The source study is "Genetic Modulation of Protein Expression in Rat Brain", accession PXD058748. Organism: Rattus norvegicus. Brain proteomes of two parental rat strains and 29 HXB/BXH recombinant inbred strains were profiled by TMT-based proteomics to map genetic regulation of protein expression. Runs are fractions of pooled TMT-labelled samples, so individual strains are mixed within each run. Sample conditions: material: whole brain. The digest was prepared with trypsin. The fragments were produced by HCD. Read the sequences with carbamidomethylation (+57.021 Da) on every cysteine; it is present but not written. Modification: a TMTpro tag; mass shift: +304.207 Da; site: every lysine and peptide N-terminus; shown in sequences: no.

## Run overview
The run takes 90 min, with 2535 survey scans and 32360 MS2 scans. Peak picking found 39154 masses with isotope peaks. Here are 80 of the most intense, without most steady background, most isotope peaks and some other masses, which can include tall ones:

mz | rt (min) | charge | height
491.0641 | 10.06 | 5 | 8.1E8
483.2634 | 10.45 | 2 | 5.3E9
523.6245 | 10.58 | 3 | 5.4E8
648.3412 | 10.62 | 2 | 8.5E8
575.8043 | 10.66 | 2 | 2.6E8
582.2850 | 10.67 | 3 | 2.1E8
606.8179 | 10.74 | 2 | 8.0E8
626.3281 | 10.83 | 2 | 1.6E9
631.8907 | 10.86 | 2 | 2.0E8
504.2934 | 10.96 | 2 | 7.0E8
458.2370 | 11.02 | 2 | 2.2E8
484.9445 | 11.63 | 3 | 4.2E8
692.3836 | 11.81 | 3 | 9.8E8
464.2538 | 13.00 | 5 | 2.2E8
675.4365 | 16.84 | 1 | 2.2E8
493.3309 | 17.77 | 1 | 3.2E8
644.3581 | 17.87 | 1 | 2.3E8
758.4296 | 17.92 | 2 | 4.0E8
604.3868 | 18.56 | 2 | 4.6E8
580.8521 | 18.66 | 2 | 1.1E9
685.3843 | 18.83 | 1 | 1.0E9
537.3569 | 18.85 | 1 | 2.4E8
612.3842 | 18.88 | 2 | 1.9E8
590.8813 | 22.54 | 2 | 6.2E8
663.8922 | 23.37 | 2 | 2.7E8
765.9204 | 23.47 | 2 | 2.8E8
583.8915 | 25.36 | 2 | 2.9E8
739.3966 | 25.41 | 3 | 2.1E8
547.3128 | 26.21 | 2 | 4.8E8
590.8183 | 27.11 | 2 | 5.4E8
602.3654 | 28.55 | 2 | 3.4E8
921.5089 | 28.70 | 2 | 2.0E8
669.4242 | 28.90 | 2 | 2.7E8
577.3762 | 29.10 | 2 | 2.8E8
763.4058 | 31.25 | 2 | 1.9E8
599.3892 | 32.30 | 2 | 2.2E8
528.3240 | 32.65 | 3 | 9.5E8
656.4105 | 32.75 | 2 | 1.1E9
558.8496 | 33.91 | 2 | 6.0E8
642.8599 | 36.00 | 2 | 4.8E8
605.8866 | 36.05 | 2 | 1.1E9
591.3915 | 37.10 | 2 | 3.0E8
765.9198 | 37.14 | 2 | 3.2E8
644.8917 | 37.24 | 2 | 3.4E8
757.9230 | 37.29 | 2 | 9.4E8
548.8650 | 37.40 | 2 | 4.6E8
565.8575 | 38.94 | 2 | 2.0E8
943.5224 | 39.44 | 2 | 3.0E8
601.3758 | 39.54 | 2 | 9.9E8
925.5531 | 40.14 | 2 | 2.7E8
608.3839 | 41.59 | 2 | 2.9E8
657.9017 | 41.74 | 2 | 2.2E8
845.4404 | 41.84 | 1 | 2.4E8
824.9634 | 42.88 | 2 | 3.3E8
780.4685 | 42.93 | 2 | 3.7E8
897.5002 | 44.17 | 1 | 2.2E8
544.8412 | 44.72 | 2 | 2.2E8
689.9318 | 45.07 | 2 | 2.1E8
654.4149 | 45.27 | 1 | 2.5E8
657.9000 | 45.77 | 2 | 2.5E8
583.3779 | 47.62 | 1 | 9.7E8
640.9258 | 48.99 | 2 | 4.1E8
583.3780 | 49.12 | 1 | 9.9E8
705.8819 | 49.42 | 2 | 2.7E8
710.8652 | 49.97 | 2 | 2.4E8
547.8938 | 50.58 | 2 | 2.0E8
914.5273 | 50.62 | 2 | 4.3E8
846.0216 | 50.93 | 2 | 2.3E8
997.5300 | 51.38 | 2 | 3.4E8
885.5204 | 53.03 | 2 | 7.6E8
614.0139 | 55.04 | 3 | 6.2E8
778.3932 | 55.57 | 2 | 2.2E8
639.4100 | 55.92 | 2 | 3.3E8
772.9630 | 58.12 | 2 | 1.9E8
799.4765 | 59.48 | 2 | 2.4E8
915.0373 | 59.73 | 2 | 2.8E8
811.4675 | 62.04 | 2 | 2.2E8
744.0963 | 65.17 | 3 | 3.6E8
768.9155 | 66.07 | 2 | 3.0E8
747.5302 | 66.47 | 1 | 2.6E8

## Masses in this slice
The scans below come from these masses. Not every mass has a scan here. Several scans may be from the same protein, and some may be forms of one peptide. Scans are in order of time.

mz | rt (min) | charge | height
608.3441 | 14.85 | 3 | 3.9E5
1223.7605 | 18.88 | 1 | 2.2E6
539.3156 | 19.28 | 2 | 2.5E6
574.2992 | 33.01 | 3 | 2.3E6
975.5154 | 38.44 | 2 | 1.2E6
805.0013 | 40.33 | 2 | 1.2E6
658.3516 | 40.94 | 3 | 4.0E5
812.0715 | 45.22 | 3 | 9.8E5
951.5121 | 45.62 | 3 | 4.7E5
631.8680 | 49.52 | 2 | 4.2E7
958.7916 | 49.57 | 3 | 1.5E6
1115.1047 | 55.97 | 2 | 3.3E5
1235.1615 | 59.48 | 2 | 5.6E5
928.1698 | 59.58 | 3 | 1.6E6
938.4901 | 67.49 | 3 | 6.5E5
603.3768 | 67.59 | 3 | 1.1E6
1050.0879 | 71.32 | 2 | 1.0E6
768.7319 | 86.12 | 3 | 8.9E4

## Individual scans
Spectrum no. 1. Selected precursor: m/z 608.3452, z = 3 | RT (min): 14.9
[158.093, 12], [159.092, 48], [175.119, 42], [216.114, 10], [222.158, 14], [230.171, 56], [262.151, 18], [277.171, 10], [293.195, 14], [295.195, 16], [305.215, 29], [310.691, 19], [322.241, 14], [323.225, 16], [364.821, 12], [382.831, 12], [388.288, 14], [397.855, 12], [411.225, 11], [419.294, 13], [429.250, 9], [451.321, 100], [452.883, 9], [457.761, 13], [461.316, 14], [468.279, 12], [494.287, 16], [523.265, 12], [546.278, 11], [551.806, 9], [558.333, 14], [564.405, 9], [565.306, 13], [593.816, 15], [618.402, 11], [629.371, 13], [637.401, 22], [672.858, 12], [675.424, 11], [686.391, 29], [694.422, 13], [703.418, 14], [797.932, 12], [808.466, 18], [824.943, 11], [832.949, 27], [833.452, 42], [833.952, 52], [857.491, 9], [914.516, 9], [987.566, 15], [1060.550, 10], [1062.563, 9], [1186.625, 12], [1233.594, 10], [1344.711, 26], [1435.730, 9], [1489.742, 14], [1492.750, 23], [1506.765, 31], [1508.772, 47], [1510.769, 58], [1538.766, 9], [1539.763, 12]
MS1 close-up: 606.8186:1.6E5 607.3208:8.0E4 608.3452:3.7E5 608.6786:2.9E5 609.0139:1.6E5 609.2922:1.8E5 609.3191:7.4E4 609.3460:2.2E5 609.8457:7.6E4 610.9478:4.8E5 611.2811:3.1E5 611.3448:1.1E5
Peak annotations: {"y1": 451.321, "y2": 637.401, "y3": 694.422, "y5": 808.466, "b1": 461.316, "b5": 703.418, "b7": 857.491, "b7 2+": 429.250, "b8": 914.516, "b8 2+": 457.761, "b11 2+": 565.306, "b12": 1186.625, "b12 2+": 593.816, "y2-NH3 2+": 310.691, "y9-H2O 2+": 551.806, "y13-H2O": 1344.711, "y13-H2O 2+": 672.858, "b3-NH3": 558.333, "b4-NH3": 629.371, "b5-NH3": 686.391, "a5": 675.424, "imm W": 159.092, "tag ion": 305.215}
Rank 1: RGGAGPGGTGGGWK (very high, 99%)
From: Golgi apparatus protein 1 (Glg1, Q62638)

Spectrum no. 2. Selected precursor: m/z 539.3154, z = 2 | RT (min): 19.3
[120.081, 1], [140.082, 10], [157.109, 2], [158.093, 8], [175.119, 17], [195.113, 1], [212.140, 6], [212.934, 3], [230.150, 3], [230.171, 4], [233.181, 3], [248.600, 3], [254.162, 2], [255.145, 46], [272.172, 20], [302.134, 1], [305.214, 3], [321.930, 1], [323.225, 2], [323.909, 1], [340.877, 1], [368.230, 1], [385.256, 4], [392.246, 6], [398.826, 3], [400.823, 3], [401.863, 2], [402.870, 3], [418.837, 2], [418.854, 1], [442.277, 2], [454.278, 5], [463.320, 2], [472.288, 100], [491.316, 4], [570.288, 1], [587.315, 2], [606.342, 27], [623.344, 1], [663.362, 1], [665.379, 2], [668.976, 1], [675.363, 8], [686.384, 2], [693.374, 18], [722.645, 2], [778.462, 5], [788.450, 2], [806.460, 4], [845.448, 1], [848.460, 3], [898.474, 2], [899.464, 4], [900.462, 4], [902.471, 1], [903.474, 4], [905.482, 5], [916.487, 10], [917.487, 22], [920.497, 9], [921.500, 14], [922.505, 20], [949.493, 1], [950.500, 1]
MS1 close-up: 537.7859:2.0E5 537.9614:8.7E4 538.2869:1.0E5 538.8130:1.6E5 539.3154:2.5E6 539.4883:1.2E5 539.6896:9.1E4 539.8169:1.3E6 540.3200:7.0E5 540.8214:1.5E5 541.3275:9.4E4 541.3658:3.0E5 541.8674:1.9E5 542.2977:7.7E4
Peak annotations: {"y1": 175.119, "y2": 272.172, "y3": 385.256, "y4": 472.288, "y5": 587.315, "y6": 686.384, "b1": 392.246, "b2": 491.316, "b3": 606.342, "b4": 693.374, "b5": 806.460, "y1-H2O": 157.109, "y1-NH3": 158.093, "y2-H2O": 254.162, "y2-NH3": 255.145, "y3-NH3": 368.230, "y4-H2O": 454.278, "y5-NH3": 570.288, "b4-H2O": 675.363, "b5-H2O": 788.450, "a2": 463.320, "a4": 665.379, "a5": 778.462, "internal-VDS": 302.134, "tag ion": 305.214}
Rank 1: SVDSLPR (very high, 99%)
From: Calmodulin-regulated spectrin-associated protein 2 (Camsap2, D4AEC2)

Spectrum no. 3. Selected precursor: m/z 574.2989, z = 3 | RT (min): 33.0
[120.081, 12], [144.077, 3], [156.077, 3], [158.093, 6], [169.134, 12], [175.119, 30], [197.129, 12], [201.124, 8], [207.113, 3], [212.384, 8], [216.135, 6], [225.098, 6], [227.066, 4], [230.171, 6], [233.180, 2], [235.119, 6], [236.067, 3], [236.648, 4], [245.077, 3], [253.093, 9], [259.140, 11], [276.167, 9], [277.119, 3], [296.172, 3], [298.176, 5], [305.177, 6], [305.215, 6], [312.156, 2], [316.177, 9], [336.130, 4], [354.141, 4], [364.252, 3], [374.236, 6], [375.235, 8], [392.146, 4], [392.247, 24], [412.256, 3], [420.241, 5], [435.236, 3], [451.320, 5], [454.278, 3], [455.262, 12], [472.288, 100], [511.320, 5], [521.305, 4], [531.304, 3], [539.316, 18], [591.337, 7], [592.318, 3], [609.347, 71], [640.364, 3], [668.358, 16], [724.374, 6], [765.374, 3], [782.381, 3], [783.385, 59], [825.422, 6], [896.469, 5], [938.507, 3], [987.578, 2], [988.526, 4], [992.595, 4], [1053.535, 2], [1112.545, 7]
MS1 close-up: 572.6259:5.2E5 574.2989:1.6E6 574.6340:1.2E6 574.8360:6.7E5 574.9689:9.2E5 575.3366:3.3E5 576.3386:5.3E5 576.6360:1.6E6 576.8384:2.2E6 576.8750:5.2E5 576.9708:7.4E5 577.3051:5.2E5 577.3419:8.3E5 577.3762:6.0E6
Peak annotations: {"y1": 175.119, "y2": 276.167, "y3": 375.235, "y4": 472.288, "y4 2+": 236.648, "y5": 609.347, "y5 2+": 305.177, "y6": 724.374, "y7": 825.422, "y8": 938.507, "y9": 1053.535, "b1": 392.247, "b2": 539.316, "b3": 668.358, "b4": 783.385, "b5": 896.469, "b7": 1112.545, "y1-NH3": 158.093, "y2-NH3": 259.140, "y4-H2O": 454.278, "y4-NH3": 455.262, "y5-H2O": 591.337, "y5-NH3": 592.318, "y5-H2O 2+": 296.172, "b2-H2O": 521.305, "b4-H2O": 765.374, "a1": 364.252, "a2": 511.320, "a3": 640.364, "internal-PV-CO": 169.134, "internal-PV": 197.129, "internal-VT": 201.124, "internal-DH-CO": 225.098, "internal-ED-H2O": 227.066, "internal-HP": 235.119, "internal-ED": 245.077, "internal-DH": 253.093, "internal-FE": 277.119, "internal-PVT": 298.176, "internal-TDH-H2O": 336.130, "internal-TDH": 354.141, "internal-FED": 392.146, "internal-HPVT": 435.236, "imm F": 120.081, "tag ion": 305.215}
Rank 1: SFEDLTDHPVTR (very high, 99%)
From: Disintegrin and metalloproteinase domain-containing protein 17 (Adam17, Q9Z1K9)

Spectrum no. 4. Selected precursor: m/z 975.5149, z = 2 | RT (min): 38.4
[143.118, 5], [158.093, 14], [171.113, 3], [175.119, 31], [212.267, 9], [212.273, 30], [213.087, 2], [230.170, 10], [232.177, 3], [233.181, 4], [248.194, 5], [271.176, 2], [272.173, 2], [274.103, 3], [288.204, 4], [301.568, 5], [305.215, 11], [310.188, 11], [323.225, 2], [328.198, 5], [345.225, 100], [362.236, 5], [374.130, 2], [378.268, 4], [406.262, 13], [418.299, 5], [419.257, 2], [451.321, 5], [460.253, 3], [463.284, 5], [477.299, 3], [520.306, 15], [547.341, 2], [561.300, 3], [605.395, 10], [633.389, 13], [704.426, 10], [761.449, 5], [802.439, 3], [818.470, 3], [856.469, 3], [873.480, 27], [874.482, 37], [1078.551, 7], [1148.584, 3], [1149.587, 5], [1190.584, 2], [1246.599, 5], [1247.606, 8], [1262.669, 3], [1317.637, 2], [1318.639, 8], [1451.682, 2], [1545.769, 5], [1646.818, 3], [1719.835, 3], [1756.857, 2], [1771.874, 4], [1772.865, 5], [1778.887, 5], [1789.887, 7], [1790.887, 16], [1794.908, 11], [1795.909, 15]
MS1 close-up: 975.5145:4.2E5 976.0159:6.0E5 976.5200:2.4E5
Peak annotations: {"y1": 175.119, "y2": 288.204, "y3": 345.225, "y4": 460.253, "y5": 561.300, "y7": 802.439, "y8": 873.480, "y13": 1246.599, "y14": 1317.637, "b1": 406.262, "b2": 463.284, "b3": 520.306, "b4": 633.389, "b5": 704.426, "b6": 761.449, "b7": 818.470, "b11": 1148.584, "y1-NH3": 158.093, "y2-NH3": 271.176, "y3-NH3": 328.198, "a1": 378.268, "a4": 605.395, "internal-GL-CO": 143.118, "internal-GL": 171.113, "internal-SDA": 274.103, "tag ion": 305.215, "b11 13C": 1149.587}
Rank 1: TGGLAGGGSDALQTDGLR (very high, 99%)
From: Synaptopodin-2 (Synpo2, D4A702)

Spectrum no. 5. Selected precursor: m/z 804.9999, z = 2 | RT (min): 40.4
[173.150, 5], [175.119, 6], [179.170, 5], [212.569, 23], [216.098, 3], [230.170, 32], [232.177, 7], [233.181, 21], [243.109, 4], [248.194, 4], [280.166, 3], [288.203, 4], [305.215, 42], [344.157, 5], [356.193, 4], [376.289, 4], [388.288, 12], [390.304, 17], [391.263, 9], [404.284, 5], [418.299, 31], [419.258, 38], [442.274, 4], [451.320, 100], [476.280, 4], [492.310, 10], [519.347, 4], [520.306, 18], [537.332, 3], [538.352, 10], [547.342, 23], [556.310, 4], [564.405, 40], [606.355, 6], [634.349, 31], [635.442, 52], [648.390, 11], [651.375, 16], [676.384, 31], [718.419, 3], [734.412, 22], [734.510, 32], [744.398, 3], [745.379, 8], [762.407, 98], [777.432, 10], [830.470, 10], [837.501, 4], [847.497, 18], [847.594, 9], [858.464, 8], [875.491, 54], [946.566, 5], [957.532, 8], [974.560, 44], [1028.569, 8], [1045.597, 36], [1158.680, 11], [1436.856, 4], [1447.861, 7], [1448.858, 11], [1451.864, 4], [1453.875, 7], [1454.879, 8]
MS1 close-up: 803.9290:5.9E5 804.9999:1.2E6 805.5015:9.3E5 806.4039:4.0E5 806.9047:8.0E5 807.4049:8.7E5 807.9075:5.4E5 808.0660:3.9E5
Peak annotations: {"y1": 451.320, "y2": 564.405, "y3": 635.442, "y4": 734.510, "y5": 847.594, "b1": 419.258, "b2": 520.306, "b3": 634.349, "b4": 762.407, "b5": 875.491, "b6": 974.560, "b7": 1045.597, "b8": 1158.680, "b4-H2O": 744.398, "b4-NH3": 745.379, "b5-NH3": 858.464, "b6-NH3": 957.532, "b7-NH3": 1028.569, "a1": 391.263, "a2": 492.310, "a3": 606.355, "a4": 734.412, "a5": 847.497, "a6": 946.566, "internal-TN": 216.098, "internal-NQ": 243.109, "internal-TNQ": 344.157, "internal-NQI": 356.193, "tag ion": 305.215}
Rank 1: NTNQIVAIK (very high, 99%)
From: Cyclin-dependent kinase 7 (Cdk7, P51952)

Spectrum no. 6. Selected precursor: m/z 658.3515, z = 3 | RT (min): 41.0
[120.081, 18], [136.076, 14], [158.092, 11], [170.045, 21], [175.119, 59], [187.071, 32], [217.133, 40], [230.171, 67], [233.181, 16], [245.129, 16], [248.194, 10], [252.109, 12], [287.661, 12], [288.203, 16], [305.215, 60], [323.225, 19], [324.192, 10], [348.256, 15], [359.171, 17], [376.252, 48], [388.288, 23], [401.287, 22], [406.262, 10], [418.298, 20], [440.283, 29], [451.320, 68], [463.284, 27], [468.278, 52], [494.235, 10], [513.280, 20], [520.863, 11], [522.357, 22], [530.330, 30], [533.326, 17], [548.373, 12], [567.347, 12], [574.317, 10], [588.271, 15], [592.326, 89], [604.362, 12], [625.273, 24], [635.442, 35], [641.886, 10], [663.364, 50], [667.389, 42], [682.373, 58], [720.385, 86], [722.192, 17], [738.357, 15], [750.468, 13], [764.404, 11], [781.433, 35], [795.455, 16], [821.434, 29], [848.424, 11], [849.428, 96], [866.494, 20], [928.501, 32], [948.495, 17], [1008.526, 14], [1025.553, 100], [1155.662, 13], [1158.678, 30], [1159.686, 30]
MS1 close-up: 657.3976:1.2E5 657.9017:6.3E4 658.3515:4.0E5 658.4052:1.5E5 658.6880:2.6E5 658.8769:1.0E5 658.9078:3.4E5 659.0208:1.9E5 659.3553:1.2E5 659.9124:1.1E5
Peak annotations: {"y1": 175.119, "y2": 288.203, "y3": 401.287, "y4": 530.330, "y5": 667.389, "y6": 781.433, "y7": 928.501, "y8": 1025.553, "y8 2+": 513.280, "b1": 376.252, "b2": 463.284, "b3": 592.326, "b4": 663.364, "b5": 720.385, "b6": 849.428, "b7": 948.495, "y1-NH3": 158.092, "y6-NH3": 764.404, "y8-NH3": 1008.526, "b3-H2O": 574.317, "a1": 348.256, "a6": 821.434, "internal-GE": 187.071, "internal-PF-CO": 217.133, "internal-PF": 245.129, "internal-NH": 252.109, "internal-PFN": 359.171, "internal-NHEI": 494.235, "internal-PFNHE": 625.273, "internal-PFNHEI": 738.357, "imm F": 120.081, "tag ion": 305.215}
Rank 1: ASEAGEVPFNHEILR (very high, 99%)
From: COP9 signalosome complex subunit 6 (Cops6, A0ABK0L7E1)

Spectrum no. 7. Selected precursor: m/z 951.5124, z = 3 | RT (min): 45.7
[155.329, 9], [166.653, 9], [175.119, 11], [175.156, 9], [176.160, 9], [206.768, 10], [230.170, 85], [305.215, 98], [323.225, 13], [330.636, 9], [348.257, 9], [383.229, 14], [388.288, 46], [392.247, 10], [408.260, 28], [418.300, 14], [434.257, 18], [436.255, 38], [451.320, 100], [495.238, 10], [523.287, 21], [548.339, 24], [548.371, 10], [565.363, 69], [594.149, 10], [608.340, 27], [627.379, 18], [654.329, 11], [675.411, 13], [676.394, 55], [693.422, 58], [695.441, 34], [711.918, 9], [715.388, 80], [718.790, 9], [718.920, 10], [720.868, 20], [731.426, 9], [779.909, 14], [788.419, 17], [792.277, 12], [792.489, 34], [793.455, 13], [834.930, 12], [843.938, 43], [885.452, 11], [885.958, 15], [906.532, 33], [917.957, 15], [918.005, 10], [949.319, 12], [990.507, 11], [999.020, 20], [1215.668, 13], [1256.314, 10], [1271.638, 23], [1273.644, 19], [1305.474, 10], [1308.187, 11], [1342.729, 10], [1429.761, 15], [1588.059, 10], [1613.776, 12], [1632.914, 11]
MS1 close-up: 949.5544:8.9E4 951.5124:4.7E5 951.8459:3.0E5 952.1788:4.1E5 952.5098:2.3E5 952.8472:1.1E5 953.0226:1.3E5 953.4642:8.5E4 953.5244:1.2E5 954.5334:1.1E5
Peak annotations: {"y1": 451.320, "y2": 565.363, "y3": 693.422, "y4": 792.489, "y5": 906.532, "b1": 436.255, "b2": 523.287, "b3": 654.329, "b5": 1215.668, "b5 2+": 608.340, "b7": 1429.761, "b7 2+": 715.388, "b8 2+": 779.909, "b9 2+": 843.938, "y2-NH3": 548.339, "y3-H2O": 675.411, "y3-NH3": 676.394, "b9-H2O 2+": 834.930, "a1": 408.260, "tag ion": 305.215}
Rank 1: MSMKEVDEQM[Oxidation]LNVQNK (very high, 99%)
From: Tubulin beta-5 chain (Tubb5, P69897) (or a close relative)

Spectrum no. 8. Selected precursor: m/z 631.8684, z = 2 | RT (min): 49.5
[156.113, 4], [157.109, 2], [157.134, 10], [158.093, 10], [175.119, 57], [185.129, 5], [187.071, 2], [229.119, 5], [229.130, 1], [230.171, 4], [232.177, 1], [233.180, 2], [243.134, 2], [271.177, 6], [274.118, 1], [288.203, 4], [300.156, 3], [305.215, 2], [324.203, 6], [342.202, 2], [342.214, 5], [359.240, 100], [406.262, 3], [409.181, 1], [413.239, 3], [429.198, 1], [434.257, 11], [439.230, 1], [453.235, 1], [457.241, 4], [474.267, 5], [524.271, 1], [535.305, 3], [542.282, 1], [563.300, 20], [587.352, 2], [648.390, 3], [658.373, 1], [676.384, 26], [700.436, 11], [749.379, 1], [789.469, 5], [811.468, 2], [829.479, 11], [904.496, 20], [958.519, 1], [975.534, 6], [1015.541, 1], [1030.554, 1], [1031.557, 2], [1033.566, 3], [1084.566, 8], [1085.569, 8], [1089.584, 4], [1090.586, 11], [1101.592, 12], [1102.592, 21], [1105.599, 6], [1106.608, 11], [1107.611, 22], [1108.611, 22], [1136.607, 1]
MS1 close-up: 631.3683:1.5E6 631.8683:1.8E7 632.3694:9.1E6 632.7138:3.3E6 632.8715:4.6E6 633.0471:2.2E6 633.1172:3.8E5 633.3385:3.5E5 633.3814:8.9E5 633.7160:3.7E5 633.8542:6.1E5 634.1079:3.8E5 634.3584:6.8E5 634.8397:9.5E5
Peak annotations: {"y1": 175.119, "y2": 288.203, "y3": 359.240, "y4": 474.267, "y5": 587.352, "y6": 700.436, "y7": 829.479, "b1": 434.257, "b2": 563.300, "b3": 676.384, "b4": 789.469, "b5": 904.496, "b6": 975.534, "y1-H2O": 157.109, "y1-NH3": 158.093, "y2-NH3": 271.177, "y3-NH3": 342.214, "y4-NH3": 457.241, "y7-H2O": 811.468, "b3-H2O": 658.373, "a1": 406.262, "a2": 535.305, "a3": 648.390, "internal-AI-CO": 157.134, "internal-AI": 185.129, "internal-DA": 187.071, "internal-ID": 229.119, "internal-EL": 243.134, "internal-IDA": 300.156, "internal-LID": 342.202, "internal-LIDA": 413.239, "tag ion": 305.215}
Rank 1: EELIDAIR (moderate, 65%) or EEIIDAIR (very low, 35%)
The sequence fits with Ile and with Leu.
From: ENAH, actin regulator (Enah, A0A8I6GMP8)

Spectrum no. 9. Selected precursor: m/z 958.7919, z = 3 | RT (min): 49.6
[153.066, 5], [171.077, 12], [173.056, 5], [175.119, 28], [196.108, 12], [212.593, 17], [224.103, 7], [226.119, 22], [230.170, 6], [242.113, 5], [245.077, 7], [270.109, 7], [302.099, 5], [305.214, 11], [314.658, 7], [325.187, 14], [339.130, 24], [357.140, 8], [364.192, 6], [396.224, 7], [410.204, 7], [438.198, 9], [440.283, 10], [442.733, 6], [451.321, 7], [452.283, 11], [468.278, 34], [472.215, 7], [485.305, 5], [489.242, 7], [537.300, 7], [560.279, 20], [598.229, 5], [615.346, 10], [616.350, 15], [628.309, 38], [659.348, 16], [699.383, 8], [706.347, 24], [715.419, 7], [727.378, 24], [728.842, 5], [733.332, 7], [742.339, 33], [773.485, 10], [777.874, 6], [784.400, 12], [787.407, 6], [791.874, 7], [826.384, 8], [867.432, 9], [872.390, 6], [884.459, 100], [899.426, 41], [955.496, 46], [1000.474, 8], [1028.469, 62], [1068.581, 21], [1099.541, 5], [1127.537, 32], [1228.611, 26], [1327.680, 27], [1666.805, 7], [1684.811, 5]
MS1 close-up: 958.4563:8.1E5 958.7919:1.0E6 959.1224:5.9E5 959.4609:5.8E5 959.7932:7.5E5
Peak annotations: {"y1": 175.119, "y4": 489.242, "y5": 560.279, "y6": 659.348, "y7": 787.407, "y8": 884.459, "y8 2+": 442.733, "y9": 955.496, "y10": 1068.581, "y11": 1228.611, "y12": 1327.680, "b1": 468.278, "b2": 628.309, "b3": 727.378, "b4": 784.400, "b5": 899.426, "b6": 1028.469, "b7": 1127.537, "y4-NH3": 472.215, "y8-NH3": 867.432, "a1": 440.283, "a3": 699.383, "a6": 1000.474, "a7": 1099.541, "internal-GD": 173.056, "internal-PQ": 226.119, "internal-DE": 245.077, "internal-GDE": 302.099, "internal-PQV": 325.187, "internal-APQV": 396.224, "tag ion": 305.214}
Rank 1: YCVGDEVSM[Oxidation]ADVCLAPQVANAER (high, 90%)
From: Maleylacetoacetate isomerase (Gstz1, P57113)

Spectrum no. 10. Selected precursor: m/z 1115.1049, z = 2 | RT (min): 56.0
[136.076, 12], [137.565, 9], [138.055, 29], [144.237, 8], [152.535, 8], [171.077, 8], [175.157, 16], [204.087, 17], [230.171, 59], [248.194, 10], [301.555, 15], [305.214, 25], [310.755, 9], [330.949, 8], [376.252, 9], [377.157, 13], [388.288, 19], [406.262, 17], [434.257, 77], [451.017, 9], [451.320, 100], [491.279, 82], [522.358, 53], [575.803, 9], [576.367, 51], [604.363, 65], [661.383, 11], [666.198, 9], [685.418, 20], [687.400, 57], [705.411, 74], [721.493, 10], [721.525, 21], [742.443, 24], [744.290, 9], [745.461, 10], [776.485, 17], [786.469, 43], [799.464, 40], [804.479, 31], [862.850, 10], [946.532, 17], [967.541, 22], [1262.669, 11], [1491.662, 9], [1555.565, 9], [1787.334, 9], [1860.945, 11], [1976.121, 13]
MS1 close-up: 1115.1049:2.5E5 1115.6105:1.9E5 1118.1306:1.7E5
Peak annotations: {"y1": 451.320, "y2": 522.358, "y3": 685.418, "y4": 742.443, "y5": 799.464, "y6": 946.532, "y9": 1262.669, "b1": 434.257, "b2": 491.279, "b3": 604.363, "b4": 705.411, "b5": 804.479, "b6": 967.541, "b4-H2O": 687.400, "b5-H2O": 786.469, "a1": 406.262, "a3": 576.367, "a5": 776.485, "imm Y": 136.076, "tag ion": 305.214}
Rank 1: EGITVYSTQFGGYAK (very high, 99%)
From: Heme-binding protein 1 (Hebp1, A0A9K3Y6Z3)

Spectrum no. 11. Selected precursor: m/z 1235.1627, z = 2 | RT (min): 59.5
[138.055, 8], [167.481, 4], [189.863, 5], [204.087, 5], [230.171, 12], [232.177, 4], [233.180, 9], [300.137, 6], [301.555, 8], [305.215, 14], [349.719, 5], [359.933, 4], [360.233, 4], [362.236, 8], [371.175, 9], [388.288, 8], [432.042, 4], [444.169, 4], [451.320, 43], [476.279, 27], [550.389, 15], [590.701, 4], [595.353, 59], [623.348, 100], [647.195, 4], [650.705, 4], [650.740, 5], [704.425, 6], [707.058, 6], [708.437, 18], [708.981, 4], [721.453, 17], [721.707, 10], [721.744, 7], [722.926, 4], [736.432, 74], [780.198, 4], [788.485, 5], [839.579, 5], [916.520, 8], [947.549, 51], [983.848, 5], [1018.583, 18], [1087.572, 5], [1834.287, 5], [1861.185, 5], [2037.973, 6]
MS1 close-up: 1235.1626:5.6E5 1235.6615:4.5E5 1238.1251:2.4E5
Peak annotations: {"y1": 451.320, "y2": 550.389, "y4": 721.453, "y6": 947.549, "y7": 1018.583, "b1": 362.236, "b3": 476.279, "b4": 623.348, "b5": 736.432, "y4-NH3": 704.425, "b7-CH4SO": 916.520, "a4": 595.353, "a5": 708.437, "internal-PMA": 300.137, "internal-PMAA": 371.175, "tag ion": 305.215}
Rank 1: GGGFLPM[Oxidation]TPMAAAPEGNVK (moderate, 65%) or GGGFLPMTPM[Oxidation]AAAPEGNVK (very low, 35%)
The fragments leave the site open.
From: Inositol 1,4,5-trisphosphate-gated calcium channel ITPR1 (Itpr1, P29994)

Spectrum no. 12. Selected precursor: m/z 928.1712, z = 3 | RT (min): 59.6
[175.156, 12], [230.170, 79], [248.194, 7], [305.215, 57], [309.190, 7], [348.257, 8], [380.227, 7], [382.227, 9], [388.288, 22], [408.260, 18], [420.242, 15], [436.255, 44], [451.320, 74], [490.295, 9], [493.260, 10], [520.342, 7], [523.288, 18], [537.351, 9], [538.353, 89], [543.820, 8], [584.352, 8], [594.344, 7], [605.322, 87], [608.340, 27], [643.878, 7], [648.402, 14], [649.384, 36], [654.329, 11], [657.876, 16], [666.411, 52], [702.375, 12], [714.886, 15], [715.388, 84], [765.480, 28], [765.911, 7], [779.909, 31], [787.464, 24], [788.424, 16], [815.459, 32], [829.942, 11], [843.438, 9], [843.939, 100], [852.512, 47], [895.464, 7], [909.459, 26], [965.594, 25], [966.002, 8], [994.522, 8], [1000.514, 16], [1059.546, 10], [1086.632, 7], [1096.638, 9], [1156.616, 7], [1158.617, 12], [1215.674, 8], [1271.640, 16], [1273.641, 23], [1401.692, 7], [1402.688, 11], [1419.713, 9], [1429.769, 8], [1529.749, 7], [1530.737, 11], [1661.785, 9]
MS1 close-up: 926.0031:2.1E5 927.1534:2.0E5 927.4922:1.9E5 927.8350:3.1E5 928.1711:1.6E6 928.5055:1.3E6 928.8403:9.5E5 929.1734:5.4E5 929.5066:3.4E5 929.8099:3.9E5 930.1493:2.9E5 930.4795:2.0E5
Peak annotations: {"y1": 451.320, "y2": 538.353, "y3": 666.411, "y4": 765.480, "y5": 852.512, "y6": 965.594, "y7": 1096.638, "b1": 436.255, "b2": 523.288, "b3": 654.329, "b4": 1086.632, "b4 2+": 543.820, "b5": 1215.674, "b5 2+": 608.340, "b6 2+": 657.876, "b7": 1429.769, "b7 2+": 715.388, "b8 2+": 779.909, "b9 2+": 843.939, "b10 2+": 909.459, "b11 2+": 966.002, "y2-H2O": 520.342, "y3-H2O": 648.402, "y3-NH3": 649.384, "b12-H2O 2+": 1000.514, "a1": 408.260, "tag ion": 305.215}
Rank 1: MSMKEVDEQMLSVQSK (very high, 99%)
From: a variant or close relative of Tubulin beta-5 chain (Tubb5, P69897)

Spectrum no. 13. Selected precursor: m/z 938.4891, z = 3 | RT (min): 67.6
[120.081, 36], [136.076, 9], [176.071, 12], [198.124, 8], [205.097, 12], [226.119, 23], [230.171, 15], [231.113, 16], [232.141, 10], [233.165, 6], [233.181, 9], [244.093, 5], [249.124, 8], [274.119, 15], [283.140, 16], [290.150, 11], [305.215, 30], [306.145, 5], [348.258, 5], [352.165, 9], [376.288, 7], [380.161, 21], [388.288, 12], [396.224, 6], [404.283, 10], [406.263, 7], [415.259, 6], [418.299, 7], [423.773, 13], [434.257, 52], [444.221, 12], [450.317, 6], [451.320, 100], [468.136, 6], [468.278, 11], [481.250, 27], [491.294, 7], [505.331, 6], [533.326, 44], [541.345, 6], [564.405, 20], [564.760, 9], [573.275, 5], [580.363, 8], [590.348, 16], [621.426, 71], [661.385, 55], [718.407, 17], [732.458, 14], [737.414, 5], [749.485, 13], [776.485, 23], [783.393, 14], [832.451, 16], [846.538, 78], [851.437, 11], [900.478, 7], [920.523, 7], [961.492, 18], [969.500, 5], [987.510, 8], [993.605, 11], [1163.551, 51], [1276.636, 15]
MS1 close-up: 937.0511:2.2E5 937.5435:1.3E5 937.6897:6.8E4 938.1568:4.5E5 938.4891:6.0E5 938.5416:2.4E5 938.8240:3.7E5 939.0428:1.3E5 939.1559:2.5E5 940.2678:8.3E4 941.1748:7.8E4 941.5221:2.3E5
Peak annotations: {"y1": 451.320, "y2": 564.405, "y3": 621.426, "y4": 749.485, "y5": 846.538, "y5 2+": 423.773, "y6": 993.605, "b1": 434.257, "b2": 533.326, "b3": 661.385, "b4": 718.407, "b5": 832.451, "b6": 961.492, "b8": 1163.551, "b9": 1276.636, "y4-NH3": 732.458, "y5-NH3 2+": 415.259, "a1": 406.263, "a2": 505.331, "internal-PQ-CO": 198.124, "internal-PQ": 226.119, "internal-NE": 244.093, "internal-PQG": 283.140, "internal-PQGL": 396.224, "imm F": 120.081, "imm Y": 136.076, "tag ion": 305.215}
Rank 1: EVQGNESDLFM[Oxidation]SYFPQGLK (high, 90%)
From: Macrophage-capping protein (Capg, Q6AYC4)

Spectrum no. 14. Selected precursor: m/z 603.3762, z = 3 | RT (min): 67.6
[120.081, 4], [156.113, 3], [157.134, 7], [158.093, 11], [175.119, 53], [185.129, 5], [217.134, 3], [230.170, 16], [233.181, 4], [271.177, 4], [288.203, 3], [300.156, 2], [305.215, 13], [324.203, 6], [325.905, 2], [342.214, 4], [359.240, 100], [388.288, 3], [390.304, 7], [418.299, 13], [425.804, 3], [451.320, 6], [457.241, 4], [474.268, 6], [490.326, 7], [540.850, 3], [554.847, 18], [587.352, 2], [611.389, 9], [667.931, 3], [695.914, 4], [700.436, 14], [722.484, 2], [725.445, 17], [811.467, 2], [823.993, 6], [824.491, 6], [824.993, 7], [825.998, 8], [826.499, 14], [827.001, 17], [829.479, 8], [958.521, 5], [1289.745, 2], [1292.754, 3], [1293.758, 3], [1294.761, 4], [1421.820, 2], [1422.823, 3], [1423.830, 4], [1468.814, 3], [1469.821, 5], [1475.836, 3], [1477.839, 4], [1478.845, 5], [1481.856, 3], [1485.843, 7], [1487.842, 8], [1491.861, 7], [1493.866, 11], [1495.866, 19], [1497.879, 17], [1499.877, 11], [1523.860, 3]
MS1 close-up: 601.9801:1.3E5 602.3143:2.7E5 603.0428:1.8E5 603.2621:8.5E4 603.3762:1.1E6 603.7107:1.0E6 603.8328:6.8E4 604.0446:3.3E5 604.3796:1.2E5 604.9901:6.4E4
Peak annotations: {"y1": 175.119, "y2": 288.203, "y3": 359.240, "y4": 474.268, "y5": 587.352, "y6": 700.436, "y7": 829.479, "y8": 958.521, "y9 2+": 695.914, "b1": 418.299, "b2 2+": 425.804, "b3 2+": 490.326, "b4 2+": 554.847, "b5 2+": 611.389, "b6 2+": 667.931, "b7 2+": 725.445, "y1-NH3": 158.093, "y2-NH3": 271.177, "y3-NH3": 342.214, "y4-NH3": 457.241, "y7-H2O": 811.467, "a1": 390.304, "internal-AI-CO": 157.134, "internal-AI": 185.129, "internal-IDA": 300.156, "tag ion": 305.215}
Rank 1: LKEELIDAIR (very high, 99%)
From: ENAH, actin regulator (Enah, A0A8I6GMP8)

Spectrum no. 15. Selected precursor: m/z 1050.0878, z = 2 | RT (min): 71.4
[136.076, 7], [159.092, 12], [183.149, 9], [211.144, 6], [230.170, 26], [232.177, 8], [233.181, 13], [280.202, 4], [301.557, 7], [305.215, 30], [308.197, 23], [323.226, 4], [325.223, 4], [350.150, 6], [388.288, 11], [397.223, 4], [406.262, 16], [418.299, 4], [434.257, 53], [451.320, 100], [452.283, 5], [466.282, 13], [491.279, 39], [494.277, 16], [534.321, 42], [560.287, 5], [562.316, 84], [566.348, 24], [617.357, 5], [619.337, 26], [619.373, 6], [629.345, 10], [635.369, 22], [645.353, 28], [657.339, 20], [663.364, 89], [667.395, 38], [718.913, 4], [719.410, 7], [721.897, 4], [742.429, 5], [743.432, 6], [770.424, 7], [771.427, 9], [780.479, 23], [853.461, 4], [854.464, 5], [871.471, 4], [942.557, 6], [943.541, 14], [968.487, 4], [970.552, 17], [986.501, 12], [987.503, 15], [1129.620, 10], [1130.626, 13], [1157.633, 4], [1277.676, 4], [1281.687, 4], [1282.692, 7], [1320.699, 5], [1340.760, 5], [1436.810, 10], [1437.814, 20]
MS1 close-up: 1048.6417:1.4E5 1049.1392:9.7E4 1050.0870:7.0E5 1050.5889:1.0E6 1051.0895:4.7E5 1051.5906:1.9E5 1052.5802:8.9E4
Peak annotations: {"y1": 451.320, "y2": 566.348, "y3": 667.395, "y4": 780.479, "y5": 943.541, "y6": 1129.620, "y9": 1436.810, "y9 2+": 718.913, "b1": 434.257, "b2": 491.279, "b3": 562.316, "b4": 663.364, "b7": 970.552, "b4-H2O": 645.353, "a1": 406.262, "a3": 534.321, "a4": 635.369, "a7": 942.557, "internal-PI-CO": 183.149, "internal-PI": 211.144, "internal-PPI": 308.197, "internal-WY": 350.150, "internal-PIW": 397.223, "internal-PPIW": 494.277, "internal-PIWY": 560.287, "internal-PPIWY": 657.339, "internal-PPIWYL": 770.424, "imm Y": 136.076, "imm W": 159.092, "tag ion": 305.215, "y6 13C": 1130.626}
Rank 1: EGATPPIWYLTDK (very high, 99%)
From: Double-stranded RNA-specific adenosine deaminase (Adar, P55266)

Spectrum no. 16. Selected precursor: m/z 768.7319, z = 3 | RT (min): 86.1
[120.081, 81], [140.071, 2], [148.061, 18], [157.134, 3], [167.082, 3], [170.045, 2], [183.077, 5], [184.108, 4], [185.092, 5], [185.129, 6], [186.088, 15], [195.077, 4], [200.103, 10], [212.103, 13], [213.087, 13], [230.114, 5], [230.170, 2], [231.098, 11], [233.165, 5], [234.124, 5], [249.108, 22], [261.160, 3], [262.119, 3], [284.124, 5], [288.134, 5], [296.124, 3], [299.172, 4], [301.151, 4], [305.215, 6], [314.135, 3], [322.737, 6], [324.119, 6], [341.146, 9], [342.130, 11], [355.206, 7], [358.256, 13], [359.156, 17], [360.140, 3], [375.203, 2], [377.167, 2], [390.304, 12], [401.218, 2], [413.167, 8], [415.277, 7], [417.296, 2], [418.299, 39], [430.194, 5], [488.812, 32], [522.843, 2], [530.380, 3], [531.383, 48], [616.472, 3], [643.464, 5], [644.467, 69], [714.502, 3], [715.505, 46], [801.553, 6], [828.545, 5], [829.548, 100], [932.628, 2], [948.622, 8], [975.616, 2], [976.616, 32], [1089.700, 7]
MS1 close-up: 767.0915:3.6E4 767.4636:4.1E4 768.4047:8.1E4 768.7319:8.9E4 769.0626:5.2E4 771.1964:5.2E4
Peak annotations: {"y3": 375.203, "b1": 418.299, "b2": 531.383, "b3": 644.467, "b4": 715.505, "b6": 975.616, "a1": 390.304, "a3": 616.472, "tag ion": 305.215}
Rank 1: LLLAIM[Oxidation]ESRHDSENAER (moderate, 70%) or LLLALM[Oxidation]ESRHDSENAER (very low, 20%)
The sequence fits with Ile and with Leu.
From: Inositol 1,4,5-trisphosphate-gated calcium channel ITPR1 (Itpr1, P29994) (or a close relative)

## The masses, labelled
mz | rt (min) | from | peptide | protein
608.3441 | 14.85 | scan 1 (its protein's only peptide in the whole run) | RGGAGPGGTGGGWK | Glg1 (rests on one peptide)
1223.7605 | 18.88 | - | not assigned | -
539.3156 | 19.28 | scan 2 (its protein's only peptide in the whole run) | SVDSLPR | Camsap2 (rests on one peptide)
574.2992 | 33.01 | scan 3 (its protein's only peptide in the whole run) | SFEDLTDHPVTR | Adam17 (rests on one peptide)
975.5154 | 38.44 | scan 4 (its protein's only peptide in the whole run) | TGGLAGGGSDALQTDGLR | Synpo2 (rests on one peptide)
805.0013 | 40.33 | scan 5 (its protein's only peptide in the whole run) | NTNQIVAIK | Cdk7 (rests on one peptide)
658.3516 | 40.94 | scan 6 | ASEAGEVPFNHEILR | Cops6
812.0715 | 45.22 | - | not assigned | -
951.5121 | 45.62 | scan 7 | MSMKEVDEQM[Oxidation]LNVQNK | Tubb5 (or a close relative)
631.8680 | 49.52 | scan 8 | EELIDAIR (I or L uncertain) | Enah
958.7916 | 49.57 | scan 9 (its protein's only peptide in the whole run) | YCVGDEVSM[Oxidation]ADVCLAPQVANAER | Gstz1 (rests on one peptide)
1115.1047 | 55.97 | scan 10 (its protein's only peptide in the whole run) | EGITVYSTQFGGYAK | Hebp1 (rests on one peptide)
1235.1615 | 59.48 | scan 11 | GGGFLPM[Oxidation]TPMAAAPEGNVK (site uncertain) | Itpr1
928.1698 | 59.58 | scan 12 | MSMKEVDEQMLSVQSK | a variant or close relative of Tubb5
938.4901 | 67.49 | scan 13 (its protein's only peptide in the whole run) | EVQGNESDLFM[Oxidation]SYFPQGLK | Capg (rests on one peptide)
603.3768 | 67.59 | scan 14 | LKEELIDAIR | Enah
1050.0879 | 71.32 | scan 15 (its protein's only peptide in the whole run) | EGATPPIWYLTDK | Adar (rests on one peptide)
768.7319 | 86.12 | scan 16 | LLLAIM[Oxidation]ESRHDSENAER (I or L uncertain) | Itpr1 (or a close relative)

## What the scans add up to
- Scans 7 and 12: 2 peptides of Tubulin beta-5 chain (Tubb5, P69897) or of its close relatives.
- Scans 8 and 14: 2 peptides of ENAH, actin regulator (Enah, A0A8I6GMP8). These scans cover residues 789-798 of its 807 residues.
- Scans 11 and 16: 2 peptides of Inositol 1,4,5-trisphosphate-gated calcium channel ITPR1 (Itpr1, P29994). These scans cover residues 938-956 and 2095-2111 of its 2750 residues. 1 of the peptides could also come from a close relative.